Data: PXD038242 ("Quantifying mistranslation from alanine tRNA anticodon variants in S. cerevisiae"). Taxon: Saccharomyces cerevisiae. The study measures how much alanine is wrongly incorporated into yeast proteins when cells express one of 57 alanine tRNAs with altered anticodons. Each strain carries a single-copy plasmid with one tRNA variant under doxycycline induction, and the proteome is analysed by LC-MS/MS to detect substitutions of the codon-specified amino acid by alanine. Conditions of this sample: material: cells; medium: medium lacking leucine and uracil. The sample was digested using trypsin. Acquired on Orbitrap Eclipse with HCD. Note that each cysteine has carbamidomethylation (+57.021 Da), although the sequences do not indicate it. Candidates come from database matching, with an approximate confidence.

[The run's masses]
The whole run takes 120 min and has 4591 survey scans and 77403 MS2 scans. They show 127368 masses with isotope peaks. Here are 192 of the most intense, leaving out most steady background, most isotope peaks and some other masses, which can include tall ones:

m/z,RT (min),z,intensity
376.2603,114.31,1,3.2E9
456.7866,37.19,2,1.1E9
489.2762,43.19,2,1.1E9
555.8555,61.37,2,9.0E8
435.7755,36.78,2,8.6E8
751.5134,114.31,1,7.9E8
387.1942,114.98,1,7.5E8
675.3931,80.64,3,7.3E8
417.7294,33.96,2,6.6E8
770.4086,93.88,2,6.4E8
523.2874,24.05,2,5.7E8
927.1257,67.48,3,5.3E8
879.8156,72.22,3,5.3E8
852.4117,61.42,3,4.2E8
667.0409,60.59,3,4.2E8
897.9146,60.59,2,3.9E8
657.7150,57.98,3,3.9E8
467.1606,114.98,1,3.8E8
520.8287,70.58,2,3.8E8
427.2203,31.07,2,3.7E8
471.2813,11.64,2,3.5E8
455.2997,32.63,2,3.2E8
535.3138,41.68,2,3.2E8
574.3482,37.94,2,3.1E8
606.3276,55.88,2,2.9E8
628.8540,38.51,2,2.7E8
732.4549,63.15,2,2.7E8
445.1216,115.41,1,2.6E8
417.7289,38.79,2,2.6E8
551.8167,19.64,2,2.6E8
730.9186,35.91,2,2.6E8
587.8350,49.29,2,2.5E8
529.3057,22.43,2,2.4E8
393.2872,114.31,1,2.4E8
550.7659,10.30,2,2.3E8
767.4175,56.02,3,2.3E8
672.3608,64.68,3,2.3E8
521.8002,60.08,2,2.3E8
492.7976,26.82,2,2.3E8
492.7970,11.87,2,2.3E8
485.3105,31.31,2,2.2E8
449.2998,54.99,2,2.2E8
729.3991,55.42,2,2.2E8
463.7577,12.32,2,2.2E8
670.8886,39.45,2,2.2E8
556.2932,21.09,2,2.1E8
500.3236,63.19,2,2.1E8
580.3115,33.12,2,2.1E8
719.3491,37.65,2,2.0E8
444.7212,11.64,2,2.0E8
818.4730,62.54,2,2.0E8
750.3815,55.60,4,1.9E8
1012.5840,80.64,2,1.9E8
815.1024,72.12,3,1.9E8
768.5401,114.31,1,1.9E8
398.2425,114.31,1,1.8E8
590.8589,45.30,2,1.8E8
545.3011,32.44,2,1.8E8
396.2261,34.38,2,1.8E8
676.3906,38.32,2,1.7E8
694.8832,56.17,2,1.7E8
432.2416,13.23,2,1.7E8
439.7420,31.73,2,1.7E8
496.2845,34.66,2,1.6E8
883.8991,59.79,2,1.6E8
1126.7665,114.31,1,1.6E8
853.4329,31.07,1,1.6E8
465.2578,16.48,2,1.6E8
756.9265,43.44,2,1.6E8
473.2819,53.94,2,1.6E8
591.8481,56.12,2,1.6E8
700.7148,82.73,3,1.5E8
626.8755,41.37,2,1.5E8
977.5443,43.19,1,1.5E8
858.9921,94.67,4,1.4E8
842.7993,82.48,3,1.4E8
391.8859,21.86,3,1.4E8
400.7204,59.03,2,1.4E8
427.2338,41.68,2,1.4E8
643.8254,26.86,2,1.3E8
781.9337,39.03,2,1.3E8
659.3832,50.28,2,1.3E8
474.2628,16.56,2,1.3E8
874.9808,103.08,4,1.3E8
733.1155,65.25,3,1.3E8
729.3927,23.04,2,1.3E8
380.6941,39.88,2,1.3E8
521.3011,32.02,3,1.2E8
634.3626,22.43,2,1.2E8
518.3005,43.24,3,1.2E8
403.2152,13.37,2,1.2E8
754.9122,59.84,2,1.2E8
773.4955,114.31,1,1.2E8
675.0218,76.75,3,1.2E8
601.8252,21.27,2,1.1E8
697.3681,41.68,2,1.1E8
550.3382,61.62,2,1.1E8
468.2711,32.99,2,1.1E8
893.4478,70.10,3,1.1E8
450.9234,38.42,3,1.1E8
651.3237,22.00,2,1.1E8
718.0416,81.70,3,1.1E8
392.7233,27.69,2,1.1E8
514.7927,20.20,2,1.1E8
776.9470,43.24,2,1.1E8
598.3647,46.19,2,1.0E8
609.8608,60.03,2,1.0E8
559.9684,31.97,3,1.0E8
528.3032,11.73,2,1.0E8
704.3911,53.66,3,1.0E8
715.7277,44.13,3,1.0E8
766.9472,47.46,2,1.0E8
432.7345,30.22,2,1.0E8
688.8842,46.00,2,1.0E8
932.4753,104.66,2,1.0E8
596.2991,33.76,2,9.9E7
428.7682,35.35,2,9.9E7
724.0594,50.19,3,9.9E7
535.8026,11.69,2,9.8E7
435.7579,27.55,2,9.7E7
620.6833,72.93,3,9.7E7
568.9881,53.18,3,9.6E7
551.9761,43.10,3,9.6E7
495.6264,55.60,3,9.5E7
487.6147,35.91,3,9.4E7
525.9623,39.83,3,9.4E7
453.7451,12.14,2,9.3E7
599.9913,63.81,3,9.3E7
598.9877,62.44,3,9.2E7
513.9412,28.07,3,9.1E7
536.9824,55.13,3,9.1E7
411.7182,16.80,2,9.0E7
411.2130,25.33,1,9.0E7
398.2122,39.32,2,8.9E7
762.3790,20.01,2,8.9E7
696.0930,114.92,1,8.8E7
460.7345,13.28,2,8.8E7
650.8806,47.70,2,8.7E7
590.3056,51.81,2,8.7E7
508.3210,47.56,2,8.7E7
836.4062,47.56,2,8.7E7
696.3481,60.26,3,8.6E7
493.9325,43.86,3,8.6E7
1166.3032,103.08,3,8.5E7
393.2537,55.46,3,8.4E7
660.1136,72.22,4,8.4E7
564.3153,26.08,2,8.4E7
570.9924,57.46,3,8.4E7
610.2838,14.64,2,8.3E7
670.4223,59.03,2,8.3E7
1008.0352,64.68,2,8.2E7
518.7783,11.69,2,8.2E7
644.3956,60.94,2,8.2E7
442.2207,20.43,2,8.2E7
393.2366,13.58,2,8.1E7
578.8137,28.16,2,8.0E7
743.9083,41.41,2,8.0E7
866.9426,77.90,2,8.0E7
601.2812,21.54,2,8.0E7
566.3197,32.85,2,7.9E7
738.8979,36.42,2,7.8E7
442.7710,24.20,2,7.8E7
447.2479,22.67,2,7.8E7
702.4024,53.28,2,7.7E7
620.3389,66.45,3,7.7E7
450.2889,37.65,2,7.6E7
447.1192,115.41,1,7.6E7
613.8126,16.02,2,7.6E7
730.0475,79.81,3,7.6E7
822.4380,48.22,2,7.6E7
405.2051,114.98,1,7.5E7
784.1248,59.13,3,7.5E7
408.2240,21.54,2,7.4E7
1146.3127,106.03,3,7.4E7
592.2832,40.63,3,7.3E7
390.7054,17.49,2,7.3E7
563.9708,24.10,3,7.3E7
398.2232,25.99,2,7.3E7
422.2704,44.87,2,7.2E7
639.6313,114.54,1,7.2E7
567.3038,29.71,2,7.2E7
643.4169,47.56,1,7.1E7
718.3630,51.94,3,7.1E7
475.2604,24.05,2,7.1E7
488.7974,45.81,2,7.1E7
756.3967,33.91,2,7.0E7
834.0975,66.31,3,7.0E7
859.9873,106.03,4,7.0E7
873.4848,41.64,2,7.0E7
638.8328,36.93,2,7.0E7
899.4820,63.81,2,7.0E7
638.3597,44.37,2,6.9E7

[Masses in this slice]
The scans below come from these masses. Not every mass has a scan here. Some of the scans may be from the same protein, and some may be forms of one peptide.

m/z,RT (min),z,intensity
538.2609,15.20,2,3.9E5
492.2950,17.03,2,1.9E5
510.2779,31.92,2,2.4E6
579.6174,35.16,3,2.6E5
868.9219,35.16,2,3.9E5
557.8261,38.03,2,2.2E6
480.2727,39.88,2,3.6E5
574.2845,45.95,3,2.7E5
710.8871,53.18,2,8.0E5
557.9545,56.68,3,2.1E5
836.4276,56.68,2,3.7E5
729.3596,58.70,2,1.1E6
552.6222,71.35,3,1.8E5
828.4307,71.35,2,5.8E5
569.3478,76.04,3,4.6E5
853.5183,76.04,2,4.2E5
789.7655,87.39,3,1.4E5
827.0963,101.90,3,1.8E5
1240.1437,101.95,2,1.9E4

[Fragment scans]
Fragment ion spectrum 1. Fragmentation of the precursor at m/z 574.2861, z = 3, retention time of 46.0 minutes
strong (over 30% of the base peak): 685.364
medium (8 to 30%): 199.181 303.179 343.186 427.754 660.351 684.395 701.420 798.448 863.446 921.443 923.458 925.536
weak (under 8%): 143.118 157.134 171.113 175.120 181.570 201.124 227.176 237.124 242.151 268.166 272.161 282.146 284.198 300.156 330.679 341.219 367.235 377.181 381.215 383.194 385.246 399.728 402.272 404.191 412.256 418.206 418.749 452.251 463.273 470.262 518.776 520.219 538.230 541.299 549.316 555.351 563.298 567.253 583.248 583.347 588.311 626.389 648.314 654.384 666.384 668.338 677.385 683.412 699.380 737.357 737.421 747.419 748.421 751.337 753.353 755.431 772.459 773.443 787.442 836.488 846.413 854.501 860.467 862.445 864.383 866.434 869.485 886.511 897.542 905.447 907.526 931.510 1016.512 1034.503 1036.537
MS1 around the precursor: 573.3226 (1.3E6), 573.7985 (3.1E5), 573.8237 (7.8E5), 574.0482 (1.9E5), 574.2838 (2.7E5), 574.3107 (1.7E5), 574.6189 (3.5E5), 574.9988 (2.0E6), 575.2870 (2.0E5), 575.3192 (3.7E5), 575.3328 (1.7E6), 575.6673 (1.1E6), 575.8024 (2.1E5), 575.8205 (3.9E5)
Suggested sequence: EEFQQQASLPSMK[+42.0106]R
Probability correct: 90%
Interpreted peaks:
660.351  y_5
175.120  y_1
563.298  y_4
330.679  y_5++
755.431  y_6-H2O
860.467  y_7
143.118  imm K(ac)
773.443  y_6
931.510  y_8

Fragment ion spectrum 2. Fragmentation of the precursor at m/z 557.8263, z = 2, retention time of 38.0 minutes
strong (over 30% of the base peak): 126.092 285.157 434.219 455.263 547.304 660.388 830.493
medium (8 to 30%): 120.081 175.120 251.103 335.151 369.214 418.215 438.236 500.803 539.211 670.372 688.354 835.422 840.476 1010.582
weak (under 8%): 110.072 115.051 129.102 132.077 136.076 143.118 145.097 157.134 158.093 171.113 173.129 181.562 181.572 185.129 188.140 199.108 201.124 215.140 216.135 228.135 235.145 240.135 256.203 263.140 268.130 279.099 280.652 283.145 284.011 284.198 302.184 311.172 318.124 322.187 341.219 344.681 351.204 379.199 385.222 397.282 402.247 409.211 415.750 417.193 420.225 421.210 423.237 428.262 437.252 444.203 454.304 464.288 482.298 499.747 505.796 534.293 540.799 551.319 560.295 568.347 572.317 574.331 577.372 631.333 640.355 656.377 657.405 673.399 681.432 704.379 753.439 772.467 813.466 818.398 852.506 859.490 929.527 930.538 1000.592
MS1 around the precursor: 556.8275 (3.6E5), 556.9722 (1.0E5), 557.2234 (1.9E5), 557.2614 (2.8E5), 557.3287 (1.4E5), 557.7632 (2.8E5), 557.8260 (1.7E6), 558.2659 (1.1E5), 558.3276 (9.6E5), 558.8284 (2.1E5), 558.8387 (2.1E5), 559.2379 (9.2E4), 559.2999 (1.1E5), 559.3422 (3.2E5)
Suggested sequence: NK[+42.0106]K[+42.0106]LIVCR
Probability correct: 90%
Interpreted peaks:
830.493  y_6
660.388  y_5
126.092  imm K(ac)-NH3
547.304  y_4
285.157  b_2
434.219  y_3
455.263  b_3
335.151  y_2
175.120  y_1
500.803  y_7++
438.236  b_3-NH3
568.347  b_4
318.124  y_2-NH3
268.130  b_2-NH3
341.219  b_5++
437.252  b_3-H2O
284.198  int. K[+42.0106]L
143.118  imm K(ac)
454.304  int. K[+42.0106]K[+42.0106]L
417.193  y_3-NH3
256.203  int. K[+42.0106]L-CO
397.282  int. K[+42.0106]LI
1000.592  y_7
415.750  y_6++
551.319  b_4-NH3
813.466  y_6-NH3
322.187  y_5-NH3++
681.432  b_5
158.093  y_1-NH3

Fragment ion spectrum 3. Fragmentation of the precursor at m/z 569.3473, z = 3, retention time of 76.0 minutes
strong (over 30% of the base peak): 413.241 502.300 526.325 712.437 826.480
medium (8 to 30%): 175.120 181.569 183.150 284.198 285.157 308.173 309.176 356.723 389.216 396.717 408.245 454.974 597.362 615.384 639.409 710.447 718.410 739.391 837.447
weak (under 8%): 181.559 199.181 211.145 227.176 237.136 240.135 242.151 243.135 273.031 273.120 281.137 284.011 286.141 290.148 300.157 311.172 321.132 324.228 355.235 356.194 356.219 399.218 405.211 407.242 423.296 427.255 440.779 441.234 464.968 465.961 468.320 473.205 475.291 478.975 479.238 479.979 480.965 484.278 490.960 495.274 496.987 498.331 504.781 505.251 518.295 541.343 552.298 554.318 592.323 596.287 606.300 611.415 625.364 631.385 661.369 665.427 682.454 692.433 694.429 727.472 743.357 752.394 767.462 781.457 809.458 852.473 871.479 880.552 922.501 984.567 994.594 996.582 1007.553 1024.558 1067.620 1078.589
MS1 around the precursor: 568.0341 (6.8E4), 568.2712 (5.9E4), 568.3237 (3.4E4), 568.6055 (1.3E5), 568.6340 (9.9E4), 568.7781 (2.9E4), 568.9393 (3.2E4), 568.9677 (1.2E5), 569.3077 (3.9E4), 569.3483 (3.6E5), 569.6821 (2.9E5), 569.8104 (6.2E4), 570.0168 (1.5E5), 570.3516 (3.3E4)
Suggested sequence: IK[+42.0106]ELIAK[+42.0106]NPLLVDR
Probability correct: 75%
Runners-up: [+42.0106]-IKELIAK[+42.0106]NPLLVDR [10%]
Localization is not certain.
Interpreted peaks, assuming the first:
712.437  y_6
502.300  y_4
526.325  b_4
413.241  b_3
826.480  y_7
356.723  y_6++
639.409  b_5
175.120  y_1
710.447  b_6
615.384  y_5
284.198  b_2
389.216  y_3
285.157  int. K[+42.0106]N
183.150  int. PL-CO
994.594  b_8
611.415  a_5
242.151  int. AK[+42.0106]
211.145  int. PL
356.194  int. AK[+42.0106]N
440.779  b_7++
290.148  y_2
498.331  a_4
300.157  int. K[+42.0106]E
880.552  b_7
356.219  int. ELI
243.135  int. EL
199.181  int. LI-CO
273.120  y_2-NH3
355.235  int. IAK[+42.0106]
996.582  y_8
682.454  a_6
427.255  int. ELIA
468.320  int. LIAK[+42.0106]
227.176  int. LI
1067.620  y_9
324.228  int. PLL
692.433  b_6-H2O
809.458  y_7-NH3
423.296  int. PLLV
694.429  y_6-H2O

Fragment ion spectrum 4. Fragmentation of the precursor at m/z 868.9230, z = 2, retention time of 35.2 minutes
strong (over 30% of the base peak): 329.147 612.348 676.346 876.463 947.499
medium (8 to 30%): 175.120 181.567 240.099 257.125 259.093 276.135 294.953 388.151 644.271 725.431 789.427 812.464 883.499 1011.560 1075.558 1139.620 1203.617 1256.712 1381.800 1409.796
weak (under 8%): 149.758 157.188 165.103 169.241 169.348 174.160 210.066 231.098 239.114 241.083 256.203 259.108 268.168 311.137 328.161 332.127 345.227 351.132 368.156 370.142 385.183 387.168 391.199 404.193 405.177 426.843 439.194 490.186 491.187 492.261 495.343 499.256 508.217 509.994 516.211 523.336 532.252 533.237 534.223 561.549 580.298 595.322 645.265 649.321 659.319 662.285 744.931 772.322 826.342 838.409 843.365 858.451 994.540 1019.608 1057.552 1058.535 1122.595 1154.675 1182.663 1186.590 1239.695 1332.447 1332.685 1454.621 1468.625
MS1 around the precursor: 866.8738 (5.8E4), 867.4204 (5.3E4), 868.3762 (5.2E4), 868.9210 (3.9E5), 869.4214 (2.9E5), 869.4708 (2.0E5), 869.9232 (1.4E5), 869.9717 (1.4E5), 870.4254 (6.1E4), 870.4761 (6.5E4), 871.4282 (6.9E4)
Compared with scan 1, this peptide measures about 15.99 Da heavier. Recurring here: that scan's y_1. Moved by the same mass: scan 1's y_5 to 676.346, y_6 to 789.427, y_7 to 876.463, y_8 to 947.499.
Suggested sequence: EEFQQQASLPSM[+15.9949]K[+42.0106]R
Probability correct: 99%
Interpreted peaks:
676.346  y_5
612.348  y_5-CH4SO
947.499  y_8
876.463  y_7
276.135  int. FQ
812.464  y_7-CH4SO
883.499  y_8-CH4SO
1075.558  y_9
259.093  b_2
789.427  y_6
1011.560  y_9-CH4SO
1203.617  y_10
257.125  int. QQ
1139.620  y_10-CH4SO
644.271  b_5-H2O
725.431  y_6-CH4SO
388.151  b_3-H2O
175.120  y_1
516.211  b_4-H2O
534.223  b_4
404.193  int. FQQ
1186.590  y_10-NH3
231.098  a_2
659.319  y_5-NH3
843.365  b_7-H2O
387.168  int. EFQ-H2O
345.227  y_2
662.285  b_5
241.083  b_2-H2O
1058.535  y_9-NH3
533.237  int. EFQQ
328.161  int. QQA
772.322  b_6-H2O
405.177  int. EFQ
1057.552  y_9-H2O
492.261  y_3
385.183  int. QQQ
858.451  y_7-H2O
332.127  int. PSM[+15.9949]
532.252  int. FQQQ

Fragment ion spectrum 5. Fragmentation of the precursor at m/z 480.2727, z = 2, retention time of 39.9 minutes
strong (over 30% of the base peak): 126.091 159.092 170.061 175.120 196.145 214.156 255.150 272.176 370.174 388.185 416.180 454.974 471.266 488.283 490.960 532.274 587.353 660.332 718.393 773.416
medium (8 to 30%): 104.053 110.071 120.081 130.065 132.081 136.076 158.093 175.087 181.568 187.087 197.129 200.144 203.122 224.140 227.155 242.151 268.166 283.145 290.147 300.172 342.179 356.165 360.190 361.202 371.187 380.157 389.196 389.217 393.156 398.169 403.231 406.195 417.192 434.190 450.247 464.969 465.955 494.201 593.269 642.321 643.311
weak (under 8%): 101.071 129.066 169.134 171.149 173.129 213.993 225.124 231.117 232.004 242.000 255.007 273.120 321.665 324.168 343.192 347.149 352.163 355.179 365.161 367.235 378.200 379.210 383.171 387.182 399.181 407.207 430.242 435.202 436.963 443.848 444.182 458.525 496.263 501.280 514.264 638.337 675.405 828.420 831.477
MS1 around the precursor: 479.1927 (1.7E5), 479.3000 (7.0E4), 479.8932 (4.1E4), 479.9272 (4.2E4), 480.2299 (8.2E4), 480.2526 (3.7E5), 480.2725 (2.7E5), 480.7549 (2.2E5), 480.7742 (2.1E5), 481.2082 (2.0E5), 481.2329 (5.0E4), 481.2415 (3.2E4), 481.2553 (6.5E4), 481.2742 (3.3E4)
Suggested sequence: QIMVVVDR
Probability correct: 99%
Interpreted peaks:
718.393  y_6
175.120  y_1
488.283  y_4
587.353  y_5
214.156  a_2
471.266  precursor-H2O++
224.140  b_2-H2O
290.147  y_2
356.165  b_3-NH3
104.053  imm M
242.151  b_2
389.217  y_3
158.093  y_1-NH3
273.120  y_2-NH3
831.477  y_7
101.071  a_1
225.124  b_2-NH3
355.179  b_3-H2O

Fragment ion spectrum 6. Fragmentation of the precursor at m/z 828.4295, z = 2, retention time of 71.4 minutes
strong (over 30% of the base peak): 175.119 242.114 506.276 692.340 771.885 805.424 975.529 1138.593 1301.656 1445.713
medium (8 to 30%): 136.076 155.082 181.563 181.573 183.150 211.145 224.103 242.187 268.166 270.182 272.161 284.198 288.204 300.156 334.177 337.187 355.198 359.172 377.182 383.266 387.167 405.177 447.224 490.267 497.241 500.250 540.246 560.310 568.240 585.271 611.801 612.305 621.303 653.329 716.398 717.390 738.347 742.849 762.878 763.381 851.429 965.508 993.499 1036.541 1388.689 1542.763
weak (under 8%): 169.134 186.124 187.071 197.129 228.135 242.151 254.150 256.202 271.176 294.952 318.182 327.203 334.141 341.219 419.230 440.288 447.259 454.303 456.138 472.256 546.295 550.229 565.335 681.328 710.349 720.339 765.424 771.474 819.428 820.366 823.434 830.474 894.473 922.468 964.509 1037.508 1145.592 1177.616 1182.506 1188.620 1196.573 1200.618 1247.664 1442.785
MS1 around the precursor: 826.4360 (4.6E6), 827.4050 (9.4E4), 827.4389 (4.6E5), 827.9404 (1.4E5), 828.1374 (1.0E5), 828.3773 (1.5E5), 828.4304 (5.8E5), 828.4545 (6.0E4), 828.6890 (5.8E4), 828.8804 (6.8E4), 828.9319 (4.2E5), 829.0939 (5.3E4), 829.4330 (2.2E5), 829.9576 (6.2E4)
Suggested sequence: LPGSYYK[+42.0106]IADSMIR
Probability correct: 99%
Interpreted peaks:
805.424  y_7
1138.593  y_9
771.885  y_13++
975.529  y_8
692.340  y_6
1445.713  y_12
506.276  y_4
175.119  y_1
1301.656  y_10
242.114  int. PGS
621.303  y_5
1388.689  y_11
738.347  int. PGSYYK[+42.0106]
851.429  b_7
183.150  a_2
405.177  int. PGSY
136.076  imm Y
284.198  int. K[+42.0106]I
1542.763  y_13
355.198  b_4
155.082  int. PG
568.240  int. PGSYY
211.145  b_2
300.156  int. IAD
268.166  b_3
224.103  int. PGS-H2O
497.241  int. YYK[+42.0106]
337.187  b_4-H2O
334.177  int. YK[+42.0106]
653.329  a_6
762.878  y_13-H2O++
500.250  b_5-H2O
288.204  y_2
327.203  a_4
964.509  b_8
823.434  a_7
271.176  y_2-NH3
681.328  b_6
187.071  int. AD
447.259  int. YK[+42.0106]I
256.202  int. K[+42.0106]I-CO
819.428  precursor-H2O++

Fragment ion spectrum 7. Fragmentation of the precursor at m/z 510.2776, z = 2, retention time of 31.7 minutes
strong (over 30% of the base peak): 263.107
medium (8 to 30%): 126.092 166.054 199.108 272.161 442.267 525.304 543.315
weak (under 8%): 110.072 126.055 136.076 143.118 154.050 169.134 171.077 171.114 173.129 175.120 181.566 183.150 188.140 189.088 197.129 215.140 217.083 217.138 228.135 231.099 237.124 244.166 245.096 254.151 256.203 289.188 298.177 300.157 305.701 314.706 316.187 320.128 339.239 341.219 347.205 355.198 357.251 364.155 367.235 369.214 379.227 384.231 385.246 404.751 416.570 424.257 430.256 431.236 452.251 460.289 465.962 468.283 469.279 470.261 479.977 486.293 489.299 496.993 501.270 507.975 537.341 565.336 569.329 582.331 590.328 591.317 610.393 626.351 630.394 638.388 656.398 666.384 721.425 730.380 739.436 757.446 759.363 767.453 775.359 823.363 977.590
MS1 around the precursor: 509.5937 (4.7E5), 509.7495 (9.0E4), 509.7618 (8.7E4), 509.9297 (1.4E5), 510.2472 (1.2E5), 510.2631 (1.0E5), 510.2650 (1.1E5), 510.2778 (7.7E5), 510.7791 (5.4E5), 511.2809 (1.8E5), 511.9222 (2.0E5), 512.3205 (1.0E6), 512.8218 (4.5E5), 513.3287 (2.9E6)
Suggested sequence: no reliable match

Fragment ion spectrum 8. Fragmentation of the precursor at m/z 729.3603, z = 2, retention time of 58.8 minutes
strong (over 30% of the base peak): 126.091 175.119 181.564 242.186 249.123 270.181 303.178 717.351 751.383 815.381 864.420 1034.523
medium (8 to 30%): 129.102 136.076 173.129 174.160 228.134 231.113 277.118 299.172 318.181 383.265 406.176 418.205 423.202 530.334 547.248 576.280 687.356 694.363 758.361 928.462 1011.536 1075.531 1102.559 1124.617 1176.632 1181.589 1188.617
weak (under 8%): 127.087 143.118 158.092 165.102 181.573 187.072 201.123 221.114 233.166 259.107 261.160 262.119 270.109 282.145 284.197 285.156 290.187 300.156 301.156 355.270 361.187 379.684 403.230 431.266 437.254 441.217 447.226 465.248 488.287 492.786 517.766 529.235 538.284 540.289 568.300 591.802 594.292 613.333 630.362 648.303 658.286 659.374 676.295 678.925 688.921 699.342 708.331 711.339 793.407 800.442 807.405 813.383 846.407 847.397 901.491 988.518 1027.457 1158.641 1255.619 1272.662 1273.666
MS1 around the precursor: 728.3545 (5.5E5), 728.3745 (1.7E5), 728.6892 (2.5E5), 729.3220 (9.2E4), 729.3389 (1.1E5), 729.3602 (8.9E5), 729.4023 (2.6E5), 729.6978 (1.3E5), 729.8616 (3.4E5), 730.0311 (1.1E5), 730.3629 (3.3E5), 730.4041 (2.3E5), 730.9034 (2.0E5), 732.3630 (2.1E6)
Suggested sequence: EFFK[+42.0106]FK[+42.0106]EDQR
Probability correct: 90%
Interpreted peaks:
864.420  y_6
126.091  imm K(ac)-NH3
303.178  y_2
717.351  y_5
1034.523  y_7
249.123  a_2
175.119  y_1
1181.589  y_8
547.248  y_4
277.118  b_2
406.176  b_3-H2O
576.280  b_4-H2O
418.205  y_3
143.118  imm K(ac)
259.107  b_2-H2O
517.766  y_7++
847.397  y_6-NH3
699.342  y_5-H2O
465.248  int. FFK[+42.0106]
158.092  y_1-NH3
447.226  int. FK[+42.0106]E
488.287  int. K[+42.0106]FK[+42.0106]
594.292  b_4
846.407  y_6-H2O
529.235  y_4-H2O

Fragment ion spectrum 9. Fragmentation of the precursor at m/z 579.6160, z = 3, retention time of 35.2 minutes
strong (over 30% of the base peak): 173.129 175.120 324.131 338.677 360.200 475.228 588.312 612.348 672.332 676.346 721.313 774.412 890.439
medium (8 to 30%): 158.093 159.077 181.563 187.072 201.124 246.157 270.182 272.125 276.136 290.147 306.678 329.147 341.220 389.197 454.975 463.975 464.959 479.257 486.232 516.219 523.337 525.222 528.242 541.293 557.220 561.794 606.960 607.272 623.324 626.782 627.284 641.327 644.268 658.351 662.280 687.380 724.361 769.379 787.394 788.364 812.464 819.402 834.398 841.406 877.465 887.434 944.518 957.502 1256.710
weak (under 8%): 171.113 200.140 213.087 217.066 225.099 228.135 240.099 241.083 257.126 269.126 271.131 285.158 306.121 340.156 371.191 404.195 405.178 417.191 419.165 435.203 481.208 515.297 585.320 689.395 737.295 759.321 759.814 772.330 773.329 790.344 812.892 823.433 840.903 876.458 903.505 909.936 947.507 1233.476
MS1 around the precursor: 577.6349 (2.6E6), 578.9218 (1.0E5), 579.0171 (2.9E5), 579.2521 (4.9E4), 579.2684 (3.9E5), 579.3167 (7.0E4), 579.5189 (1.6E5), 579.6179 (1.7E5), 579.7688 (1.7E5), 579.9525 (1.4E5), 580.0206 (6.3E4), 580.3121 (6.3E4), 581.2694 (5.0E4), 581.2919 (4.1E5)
The same neutral mass as scan 4, at another charge and at about the same time. The peaks in common include that scan's b_5, y_1, y_5, y_7 and y_8.
Suggested sequence: EEFQQQASLPSM[+15.9949]K[+42.0106]R
Probability correct: 90%
Interpreted peaks:
676.346  y_5
612.348  y_5-CH4SO
338.677  y_5++
475.228  y_3-NH3
175.120  y_1
290.147  y_4++
516.219  b_4-H2O
306.678  y_5-CH4SO++
812.464  y_7-CH4SO
644.268  b_5-H2O
158.093  y_1-NH3
662.280  b_5
405.178  int. EFQ
876.458  y_7
515.297  y_4-CH4SO
241.083  b_2-H2O
772.330  b_6-H2O
404.195  int. FQQ
947.507  y_8
790.344  b_6

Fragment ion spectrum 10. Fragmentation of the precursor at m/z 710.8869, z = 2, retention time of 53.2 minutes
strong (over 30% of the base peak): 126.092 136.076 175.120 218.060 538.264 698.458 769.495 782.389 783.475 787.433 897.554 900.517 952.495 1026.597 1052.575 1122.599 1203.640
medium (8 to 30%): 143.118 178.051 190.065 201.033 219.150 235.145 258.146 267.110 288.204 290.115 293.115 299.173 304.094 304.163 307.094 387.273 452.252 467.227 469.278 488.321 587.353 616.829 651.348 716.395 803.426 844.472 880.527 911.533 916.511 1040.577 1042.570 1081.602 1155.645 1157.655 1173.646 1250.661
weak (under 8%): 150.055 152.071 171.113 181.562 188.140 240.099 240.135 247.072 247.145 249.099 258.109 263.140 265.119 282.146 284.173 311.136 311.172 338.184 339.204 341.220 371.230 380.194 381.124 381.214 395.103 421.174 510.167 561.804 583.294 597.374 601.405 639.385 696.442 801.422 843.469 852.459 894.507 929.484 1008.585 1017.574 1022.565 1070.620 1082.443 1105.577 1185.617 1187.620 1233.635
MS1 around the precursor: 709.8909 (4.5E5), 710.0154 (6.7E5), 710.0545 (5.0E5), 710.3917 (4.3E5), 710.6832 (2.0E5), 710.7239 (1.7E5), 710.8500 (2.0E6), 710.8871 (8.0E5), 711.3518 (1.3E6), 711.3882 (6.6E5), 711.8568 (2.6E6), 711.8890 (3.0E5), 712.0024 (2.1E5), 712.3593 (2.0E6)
Suggested sequence: GLQK[+42.0106]K[+42.0106]MLAYER
Probability correct: 90%
Interpreted peaks:
952.495  y_7
782.389  y_6
126.092  imm K(ac)-NH3
1122.599  y_8
175.120  y_1
136.076  imm Y
538.264  y_4
651.348  y_5
616.829  y_9-H2O++
452.252  b_4-NH3
143.118  a_2
467.227  y_3
299.173  b_3
469.278  b_4
304.163  y_2
1250.661  y_9
1233.635  y_9-NH3
561.804  y_8++
282.146  b_3-NH3
639.385  b_5
171.113  b_2
1105.577  y_8-NH3

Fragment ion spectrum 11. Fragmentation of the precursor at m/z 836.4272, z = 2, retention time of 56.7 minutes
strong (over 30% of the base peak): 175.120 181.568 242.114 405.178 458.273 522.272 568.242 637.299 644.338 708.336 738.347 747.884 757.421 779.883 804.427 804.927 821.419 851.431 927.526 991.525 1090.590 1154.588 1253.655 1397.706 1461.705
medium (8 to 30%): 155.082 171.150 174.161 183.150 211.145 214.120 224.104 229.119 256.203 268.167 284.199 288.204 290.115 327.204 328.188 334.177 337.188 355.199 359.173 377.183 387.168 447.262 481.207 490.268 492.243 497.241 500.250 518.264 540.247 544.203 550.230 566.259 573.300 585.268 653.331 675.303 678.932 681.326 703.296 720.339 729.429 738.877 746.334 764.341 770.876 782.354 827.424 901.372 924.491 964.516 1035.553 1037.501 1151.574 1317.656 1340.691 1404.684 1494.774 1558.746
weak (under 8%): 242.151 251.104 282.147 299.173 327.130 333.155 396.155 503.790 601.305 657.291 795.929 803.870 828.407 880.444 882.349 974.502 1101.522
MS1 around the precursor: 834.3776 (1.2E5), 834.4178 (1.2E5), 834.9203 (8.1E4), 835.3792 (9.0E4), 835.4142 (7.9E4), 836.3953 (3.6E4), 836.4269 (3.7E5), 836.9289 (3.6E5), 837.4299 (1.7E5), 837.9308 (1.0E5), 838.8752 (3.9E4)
Against scan 6, the neutral mass is about 16.00 Da heavier. The peaks in common include scan 6's b_2, b_3, b_4, b_6, b_7, b_8, y_1 and y_2. Shifted by that mass: that scan's y_4 to 522.272, y_5 to 637.299, y_6 to 708.336, y_7 to 821.419, y_8 to 991.525.
Suggested sequence: LPGSYYK[+42.0106]IADSM[+15.9949]IR
Probability correct: 99%
Interpreted peaks:
708.336  y_6
779.883  y_13++
821.419  y_7
1090.590  y_9-CH4SO
1154.588  y_9
991.525  y_8
757.421  y_7-CH4SO
927.526  y_8-CH4SO
1397.706  y_12-CH4SO
644.338  y_6-CH4SO
747.884  y_13-CH4SO++
242.114  int. PGS
1461.705  y_12
522.272  y_4
804.927  precursor-CH4SO++ isotope
405.178  int. PGSY
738.347  int. PGSYYK[+42.0106]
1253.655  y_10-CH4SO
175.120  y_1
851.431  b_7
458.273  y_4-CH4SO
637.299  y_5
804.427  precursor-CH4SO++
568.242  int. PGSYY
183.150  a_2
490.268  a_5
1317.656  y_10
1340.691  y_11-CH4SO
573.300  y_5-CH4SO
770.876  y_13-H2O++
337.188  b_4-H2O
355.199  b_4
224.104  int. PGS-H2O
827.424  precursor-H2O++
1404.684  y_11
500.250  b_5-H2O
288.204  y_2
497.241  int. YYK[+42.0106]
681.326  b_6
964.516  b_8
447.262  int. YK[+42.0106]I
268.167  b_3
211.145  b_2
653.331  a_6
518.264  b_5
327.204  a_4
1035.553  b_9
974.502  y_8-NH3

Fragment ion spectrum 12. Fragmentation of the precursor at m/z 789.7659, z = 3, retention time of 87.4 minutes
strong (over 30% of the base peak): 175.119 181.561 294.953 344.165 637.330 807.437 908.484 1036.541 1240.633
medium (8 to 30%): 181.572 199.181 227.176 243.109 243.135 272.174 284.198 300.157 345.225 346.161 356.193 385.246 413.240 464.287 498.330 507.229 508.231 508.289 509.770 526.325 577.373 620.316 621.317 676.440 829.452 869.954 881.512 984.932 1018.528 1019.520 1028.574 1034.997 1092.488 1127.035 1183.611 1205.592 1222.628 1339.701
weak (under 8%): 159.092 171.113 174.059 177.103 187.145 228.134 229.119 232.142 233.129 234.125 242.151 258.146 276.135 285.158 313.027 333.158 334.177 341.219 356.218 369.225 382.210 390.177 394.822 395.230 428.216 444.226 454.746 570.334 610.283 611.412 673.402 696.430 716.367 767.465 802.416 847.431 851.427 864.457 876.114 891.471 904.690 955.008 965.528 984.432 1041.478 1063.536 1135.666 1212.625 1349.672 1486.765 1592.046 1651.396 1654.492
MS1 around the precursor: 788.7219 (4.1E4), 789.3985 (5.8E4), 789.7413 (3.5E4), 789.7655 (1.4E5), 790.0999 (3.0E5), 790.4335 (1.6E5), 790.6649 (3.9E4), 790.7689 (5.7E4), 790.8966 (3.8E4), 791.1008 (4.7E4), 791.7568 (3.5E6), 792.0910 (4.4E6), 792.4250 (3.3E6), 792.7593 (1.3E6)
Suggested sequence: ILEGIIGANFVGFQTK[+42.0106]EYK[+42.0106]R
Probability correct: 90%
Interpreted peaks:
1240.633  y_9
908.484  y_6
637.330  y_4
1036.541  y_7
807.437  y_5
175.119  y_1
526.325  b_5
199.181  a_2
508.289  y_3
1028.574  b_10
1183.611  y_8
413.240  b_4
1339.701  y_10
300.157  int. K[+42.0106]E
227.176  b_2
881.512  b_9
1019.520  y_7-NH3
509.770  y_7-H2O++
385.246  a_4
356.193  int. IGAN
498.330  a_5
345.225  y_2
1018.528  y_7-H2O
243.135  int. LE
1222.628  y_9-H2O
284.198  int. GII
243.109  int. GAN
390.177  int. GANF
767.465  b_8
356.218  b_3
333.158  int. ANF
395.230  b_4-H2O
1486.765  y_11
454.746  y_6++
696.430  b_7
242.151  int. IGA
341.219  int. GIIG
276.135  int. FQ
171.113  int. GI
334.177  int. YK[+42.0106]

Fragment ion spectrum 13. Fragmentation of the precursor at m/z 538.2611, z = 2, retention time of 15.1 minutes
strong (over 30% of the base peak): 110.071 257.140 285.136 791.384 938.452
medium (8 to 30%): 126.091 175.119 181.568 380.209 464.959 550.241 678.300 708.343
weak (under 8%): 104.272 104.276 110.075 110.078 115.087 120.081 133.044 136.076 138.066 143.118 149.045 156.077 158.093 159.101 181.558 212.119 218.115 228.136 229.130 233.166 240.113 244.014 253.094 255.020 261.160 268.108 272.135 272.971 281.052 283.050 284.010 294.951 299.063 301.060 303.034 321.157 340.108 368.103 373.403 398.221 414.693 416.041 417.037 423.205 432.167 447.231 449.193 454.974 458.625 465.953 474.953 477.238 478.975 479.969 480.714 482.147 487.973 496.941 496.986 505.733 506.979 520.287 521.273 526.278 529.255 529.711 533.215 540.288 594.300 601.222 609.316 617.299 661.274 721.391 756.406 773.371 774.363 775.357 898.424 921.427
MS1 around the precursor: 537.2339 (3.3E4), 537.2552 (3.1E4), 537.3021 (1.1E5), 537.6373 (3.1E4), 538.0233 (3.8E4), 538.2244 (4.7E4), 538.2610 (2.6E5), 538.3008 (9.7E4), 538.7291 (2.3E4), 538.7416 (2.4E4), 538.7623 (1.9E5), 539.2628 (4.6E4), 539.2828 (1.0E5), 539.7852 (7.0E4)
Suggested sequence: HFLQTCNR
Probability correct: 99%
Interpreted peaks:
791.384  y_6
110.071  imm H
938.452  y_7
257.140  a_2
285.136  b_2
678.300  y_5
380.209  b_3-H2O
550.241  y_4
175.119  y_1
529.255  precursor-H2O++
661.274  y_5-NH3
398.221  b_3
120.081  imm F
233.166  int. FL-CO
921.427  y_7-NH3
533.215  y_4-NH3
449.193  y_3
774.363  y_6-NH3
526.278  b_4
773.371  y_6-H2O
158.093  y_1-NH3
609.316  b_5-H2O
432.167  y_3-NH3
272.135  y_2-NH3
261.160  int. FL
133.044  imm C(cam)

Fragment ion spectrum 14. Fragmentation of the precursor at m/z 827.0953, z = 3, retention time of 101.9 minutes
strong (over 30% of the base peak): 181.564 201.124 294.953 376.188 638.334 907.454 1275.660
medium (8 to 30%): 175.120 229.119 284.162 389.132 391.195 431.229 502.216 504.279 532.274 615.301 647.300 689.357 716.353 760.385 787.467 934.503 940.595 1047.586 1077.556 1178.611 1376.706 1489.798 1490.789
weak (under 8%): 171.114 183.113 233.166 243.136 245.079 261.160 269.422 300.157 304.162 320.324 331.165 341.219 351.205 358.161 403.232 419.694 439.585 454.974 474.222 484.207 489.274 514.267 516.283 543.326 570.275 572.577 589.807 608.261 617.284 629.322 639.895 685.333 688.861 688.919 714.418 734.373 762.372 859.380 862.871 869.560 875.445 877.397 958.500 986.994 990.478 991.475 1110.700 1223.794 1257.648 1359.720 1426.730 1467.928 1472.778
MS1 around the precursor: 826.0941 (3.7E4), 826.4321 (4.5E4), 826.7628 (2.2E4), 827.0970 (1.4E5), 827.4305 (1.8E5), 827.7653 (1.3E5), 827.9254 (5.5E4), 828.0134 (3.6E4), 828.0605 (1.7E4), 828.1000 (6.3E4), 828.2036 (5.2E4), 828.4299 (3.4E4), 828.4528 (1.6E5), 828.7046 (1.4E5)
Suggested sequence: DIFIGSDEILTPTK[+42.0106]FLDEVER
Probability correct: 99%
Interpreted peaks:
1275.660  y_10
201.124  a_2
907.454  y_7
376.188  b_3
638.334  y_10++
229.119  b_2
1376.706  y_11
760.385  y_6
647.300  y_5
175.120  y_1
1077.556  y_8
1178.611  y_9
532.274  y_4
1490.789  y_12 isotope
1489.798  y_12
389.132  int. GSDE
403.232  y_3
304.162  y_2
1257.648  y_10-H2O
877.397  b_8
233.166  int. IF-CO
516.283  int. PTK[+42.0106]F
991.475  b_9 isotope
489.274  b_4
358.161  int. DEI
514.267  y_4-H2O
688.861  y_11++
859.380  b_8-H2O
990.478  b_9
986.994  y_17-H2O++
589.807  y_9++
1472.778  y_12-NH3
171.114  int. IG
300.157  int. TPT
261.160  int. IF
245.079  int. DE
243.136  int. EI

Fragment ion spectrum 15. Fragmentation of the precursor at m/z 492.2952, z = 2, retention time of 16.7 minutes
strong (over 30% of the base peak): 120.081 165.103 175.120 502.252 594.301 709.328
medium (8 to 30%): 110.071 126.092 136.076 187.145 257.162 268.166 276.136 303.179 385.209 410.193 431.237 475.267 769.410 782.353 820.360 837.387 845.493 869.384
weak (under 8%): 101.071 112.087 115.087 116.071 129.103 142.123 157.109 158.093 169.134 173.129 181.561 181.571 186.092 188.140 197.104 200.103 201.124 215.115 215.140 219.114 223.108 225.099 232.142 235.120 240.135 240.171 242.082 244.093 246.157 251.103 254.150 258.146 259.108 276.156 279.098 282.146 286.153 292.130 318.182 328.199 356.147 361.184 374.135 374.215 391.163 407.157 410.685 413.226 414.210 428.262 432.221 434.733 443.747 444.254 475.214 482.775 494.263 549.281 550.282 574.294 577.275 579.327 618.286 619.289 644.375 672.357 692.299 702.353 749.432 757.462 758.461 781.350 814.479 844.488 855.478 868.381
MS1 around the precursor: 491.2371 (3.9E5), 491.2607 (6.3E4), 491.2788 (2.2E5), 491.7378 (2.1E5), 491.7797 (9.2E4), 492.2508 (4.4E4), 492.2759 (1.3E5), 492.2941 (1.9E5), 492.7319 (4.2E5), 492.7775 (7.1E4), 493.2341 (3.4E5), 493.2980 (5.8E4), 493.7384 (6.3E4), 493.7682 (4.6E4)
Suggested sequence: no reliable match
A peptide near this m/z would explain some peaks: FQDYQAGR/2 at m/z 492.73, with y_1 175.120, y_2 232.142, b_2 276.136, y_3 303.179, b_3 391.163, y_4 431.237, y_5 594.301, y_6 709.328, y_7 837.387

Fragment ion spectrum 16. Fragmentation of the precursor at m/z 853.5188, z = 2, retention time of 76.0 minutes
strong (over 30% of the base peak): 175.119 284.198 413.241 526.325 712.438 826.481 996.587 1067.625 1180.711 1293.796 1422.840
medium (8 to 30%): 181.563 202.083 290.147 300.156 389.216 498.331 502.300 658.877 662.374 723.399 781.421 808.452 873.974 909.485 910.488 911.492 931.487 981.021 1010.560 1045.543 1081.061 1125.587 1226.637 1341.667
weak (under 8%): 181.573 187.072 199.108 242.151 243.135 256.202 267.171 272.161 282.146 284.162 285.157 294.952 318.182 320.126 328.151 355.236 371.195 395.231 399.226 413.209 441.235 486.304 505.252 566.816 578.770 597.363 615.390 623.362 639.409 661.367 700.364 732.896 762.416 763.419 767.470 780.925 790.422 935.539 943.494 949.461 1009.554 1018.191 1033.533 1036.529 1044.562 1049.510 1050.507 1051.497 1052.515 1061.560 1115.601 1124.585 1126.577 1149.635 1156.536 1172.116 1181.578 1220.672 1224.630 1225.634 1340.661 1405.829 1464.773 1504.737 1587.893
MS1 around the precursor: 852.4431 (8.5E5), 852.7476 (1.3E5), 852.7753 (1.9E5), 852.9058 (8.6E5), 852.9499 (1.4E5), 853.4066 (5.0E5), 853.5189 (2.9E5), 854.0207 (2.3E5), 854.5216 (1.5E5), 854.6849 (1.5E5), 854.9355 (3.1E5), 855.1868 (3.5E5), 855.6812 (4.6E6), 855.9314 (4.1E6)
Suggested sequence: IK[+42.0106]ELIAK[+42.0106]NPLLVDR
Probability correct: 90%
Interpreted peaks:
1067.625  y_9
413.241  b_3
1422.840  y_12
284.198  b_2
1180.711  y_10
996.587  y_8
526.325  b_4
826.481  y_7
175.119  y_1
1293.796  y_11
712.438  y_6
300.156  int. K[+42.0106]E
389.216  y_3
290.147  y_2
498.331  a_4
502.300  y_4
272.161  int. K[+42.0106]E-CO
256.202  a_2
282.146  int. K[+42.0106]E-H2O
639.409  b_5
267.171  b_2-NH3
355.236  int. IAK[+42.0106]
243.135  int. EL
615.390  y_5
395.231  b_3-H2O
242.151  int. AK[+42.0106]
285.157  int. K[+42.0106]N

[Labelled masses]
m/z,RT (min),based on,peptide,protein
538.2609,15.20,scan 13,HFLQTCNR,TPS3
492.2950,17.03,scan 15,unknown,-
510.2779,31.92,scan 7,unknown,-
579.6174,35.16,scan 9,EEFQQQASLPSM[+15.9949]K[+42.0106]R,TPS3
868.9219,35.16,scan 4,EEFQQQASLPSM[+15.9949]K[+42.0106]R,TPS3
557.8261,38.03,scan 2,NK[+42.0106]K[+42.0106]LIVCR,TPS3
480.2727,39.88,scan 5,QIMVVVDR,TPS3
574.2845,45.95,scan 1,EEFQQQASLPSMK[+42.0106]R,TPS3
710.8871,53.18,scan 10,GLQK[+42.0106]K[+42.0106]MLAYER,TPS3
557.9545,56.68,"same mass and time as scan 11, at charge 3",LPGSYYK[+42.0106]IADSM[+15.9949]IR,TPS3
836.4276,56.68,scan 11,LPGSYYK[+42.0106]IADSM[+15.9949]IR,TPS3
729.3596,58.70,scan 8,EFFK[+42.0106]FK[+42.0106]EDQR,SEC1
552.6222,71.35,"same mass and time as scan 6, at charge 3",LPGSYYK[+42.0106]IADSMIR,TPS3
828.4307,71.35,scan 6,LPGSYYK[+42.0106]IADSMIR,TPS3
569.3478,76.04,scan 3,IK[+42.0106]ELIAK[+42.0106]NPLLVDR (site uncertain),SEC1
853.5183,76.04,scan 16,IK[+42.0106]ELIAK[+42.0106]NPLLVDR,SEC1
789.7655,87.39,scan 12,ILEGIIGANFVGFQTK[+42.0106]EYK[+42.0106]R,TPS3
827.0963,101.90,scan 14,DIFIGSDEILTPTK[+42.0106]FLDEVER,SEC1
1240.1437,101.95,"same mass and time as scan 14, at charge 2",DIFIGSDEILTPTK[+42.0106]FLDEVER,SEC1

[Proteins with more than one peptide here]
- Scans 1, 2, 4, 5, 6, 9, 10, 11, 12 and 13: 7 peptides of Trehalose synthase complex regulatory subunit TPS3 (TPS3, P38426). These scans cover residues 220-233, 488-515, 569-576, 584-594, 624-631 and 882-895 of its 1054 residues.
- Scans 3, 8, 14 and 16: 3 peptides of Protein transport protein SEC1 (SEC1, P30619). These scans cover residues 329-342, 618-638 and 644-653 of its 724 residues.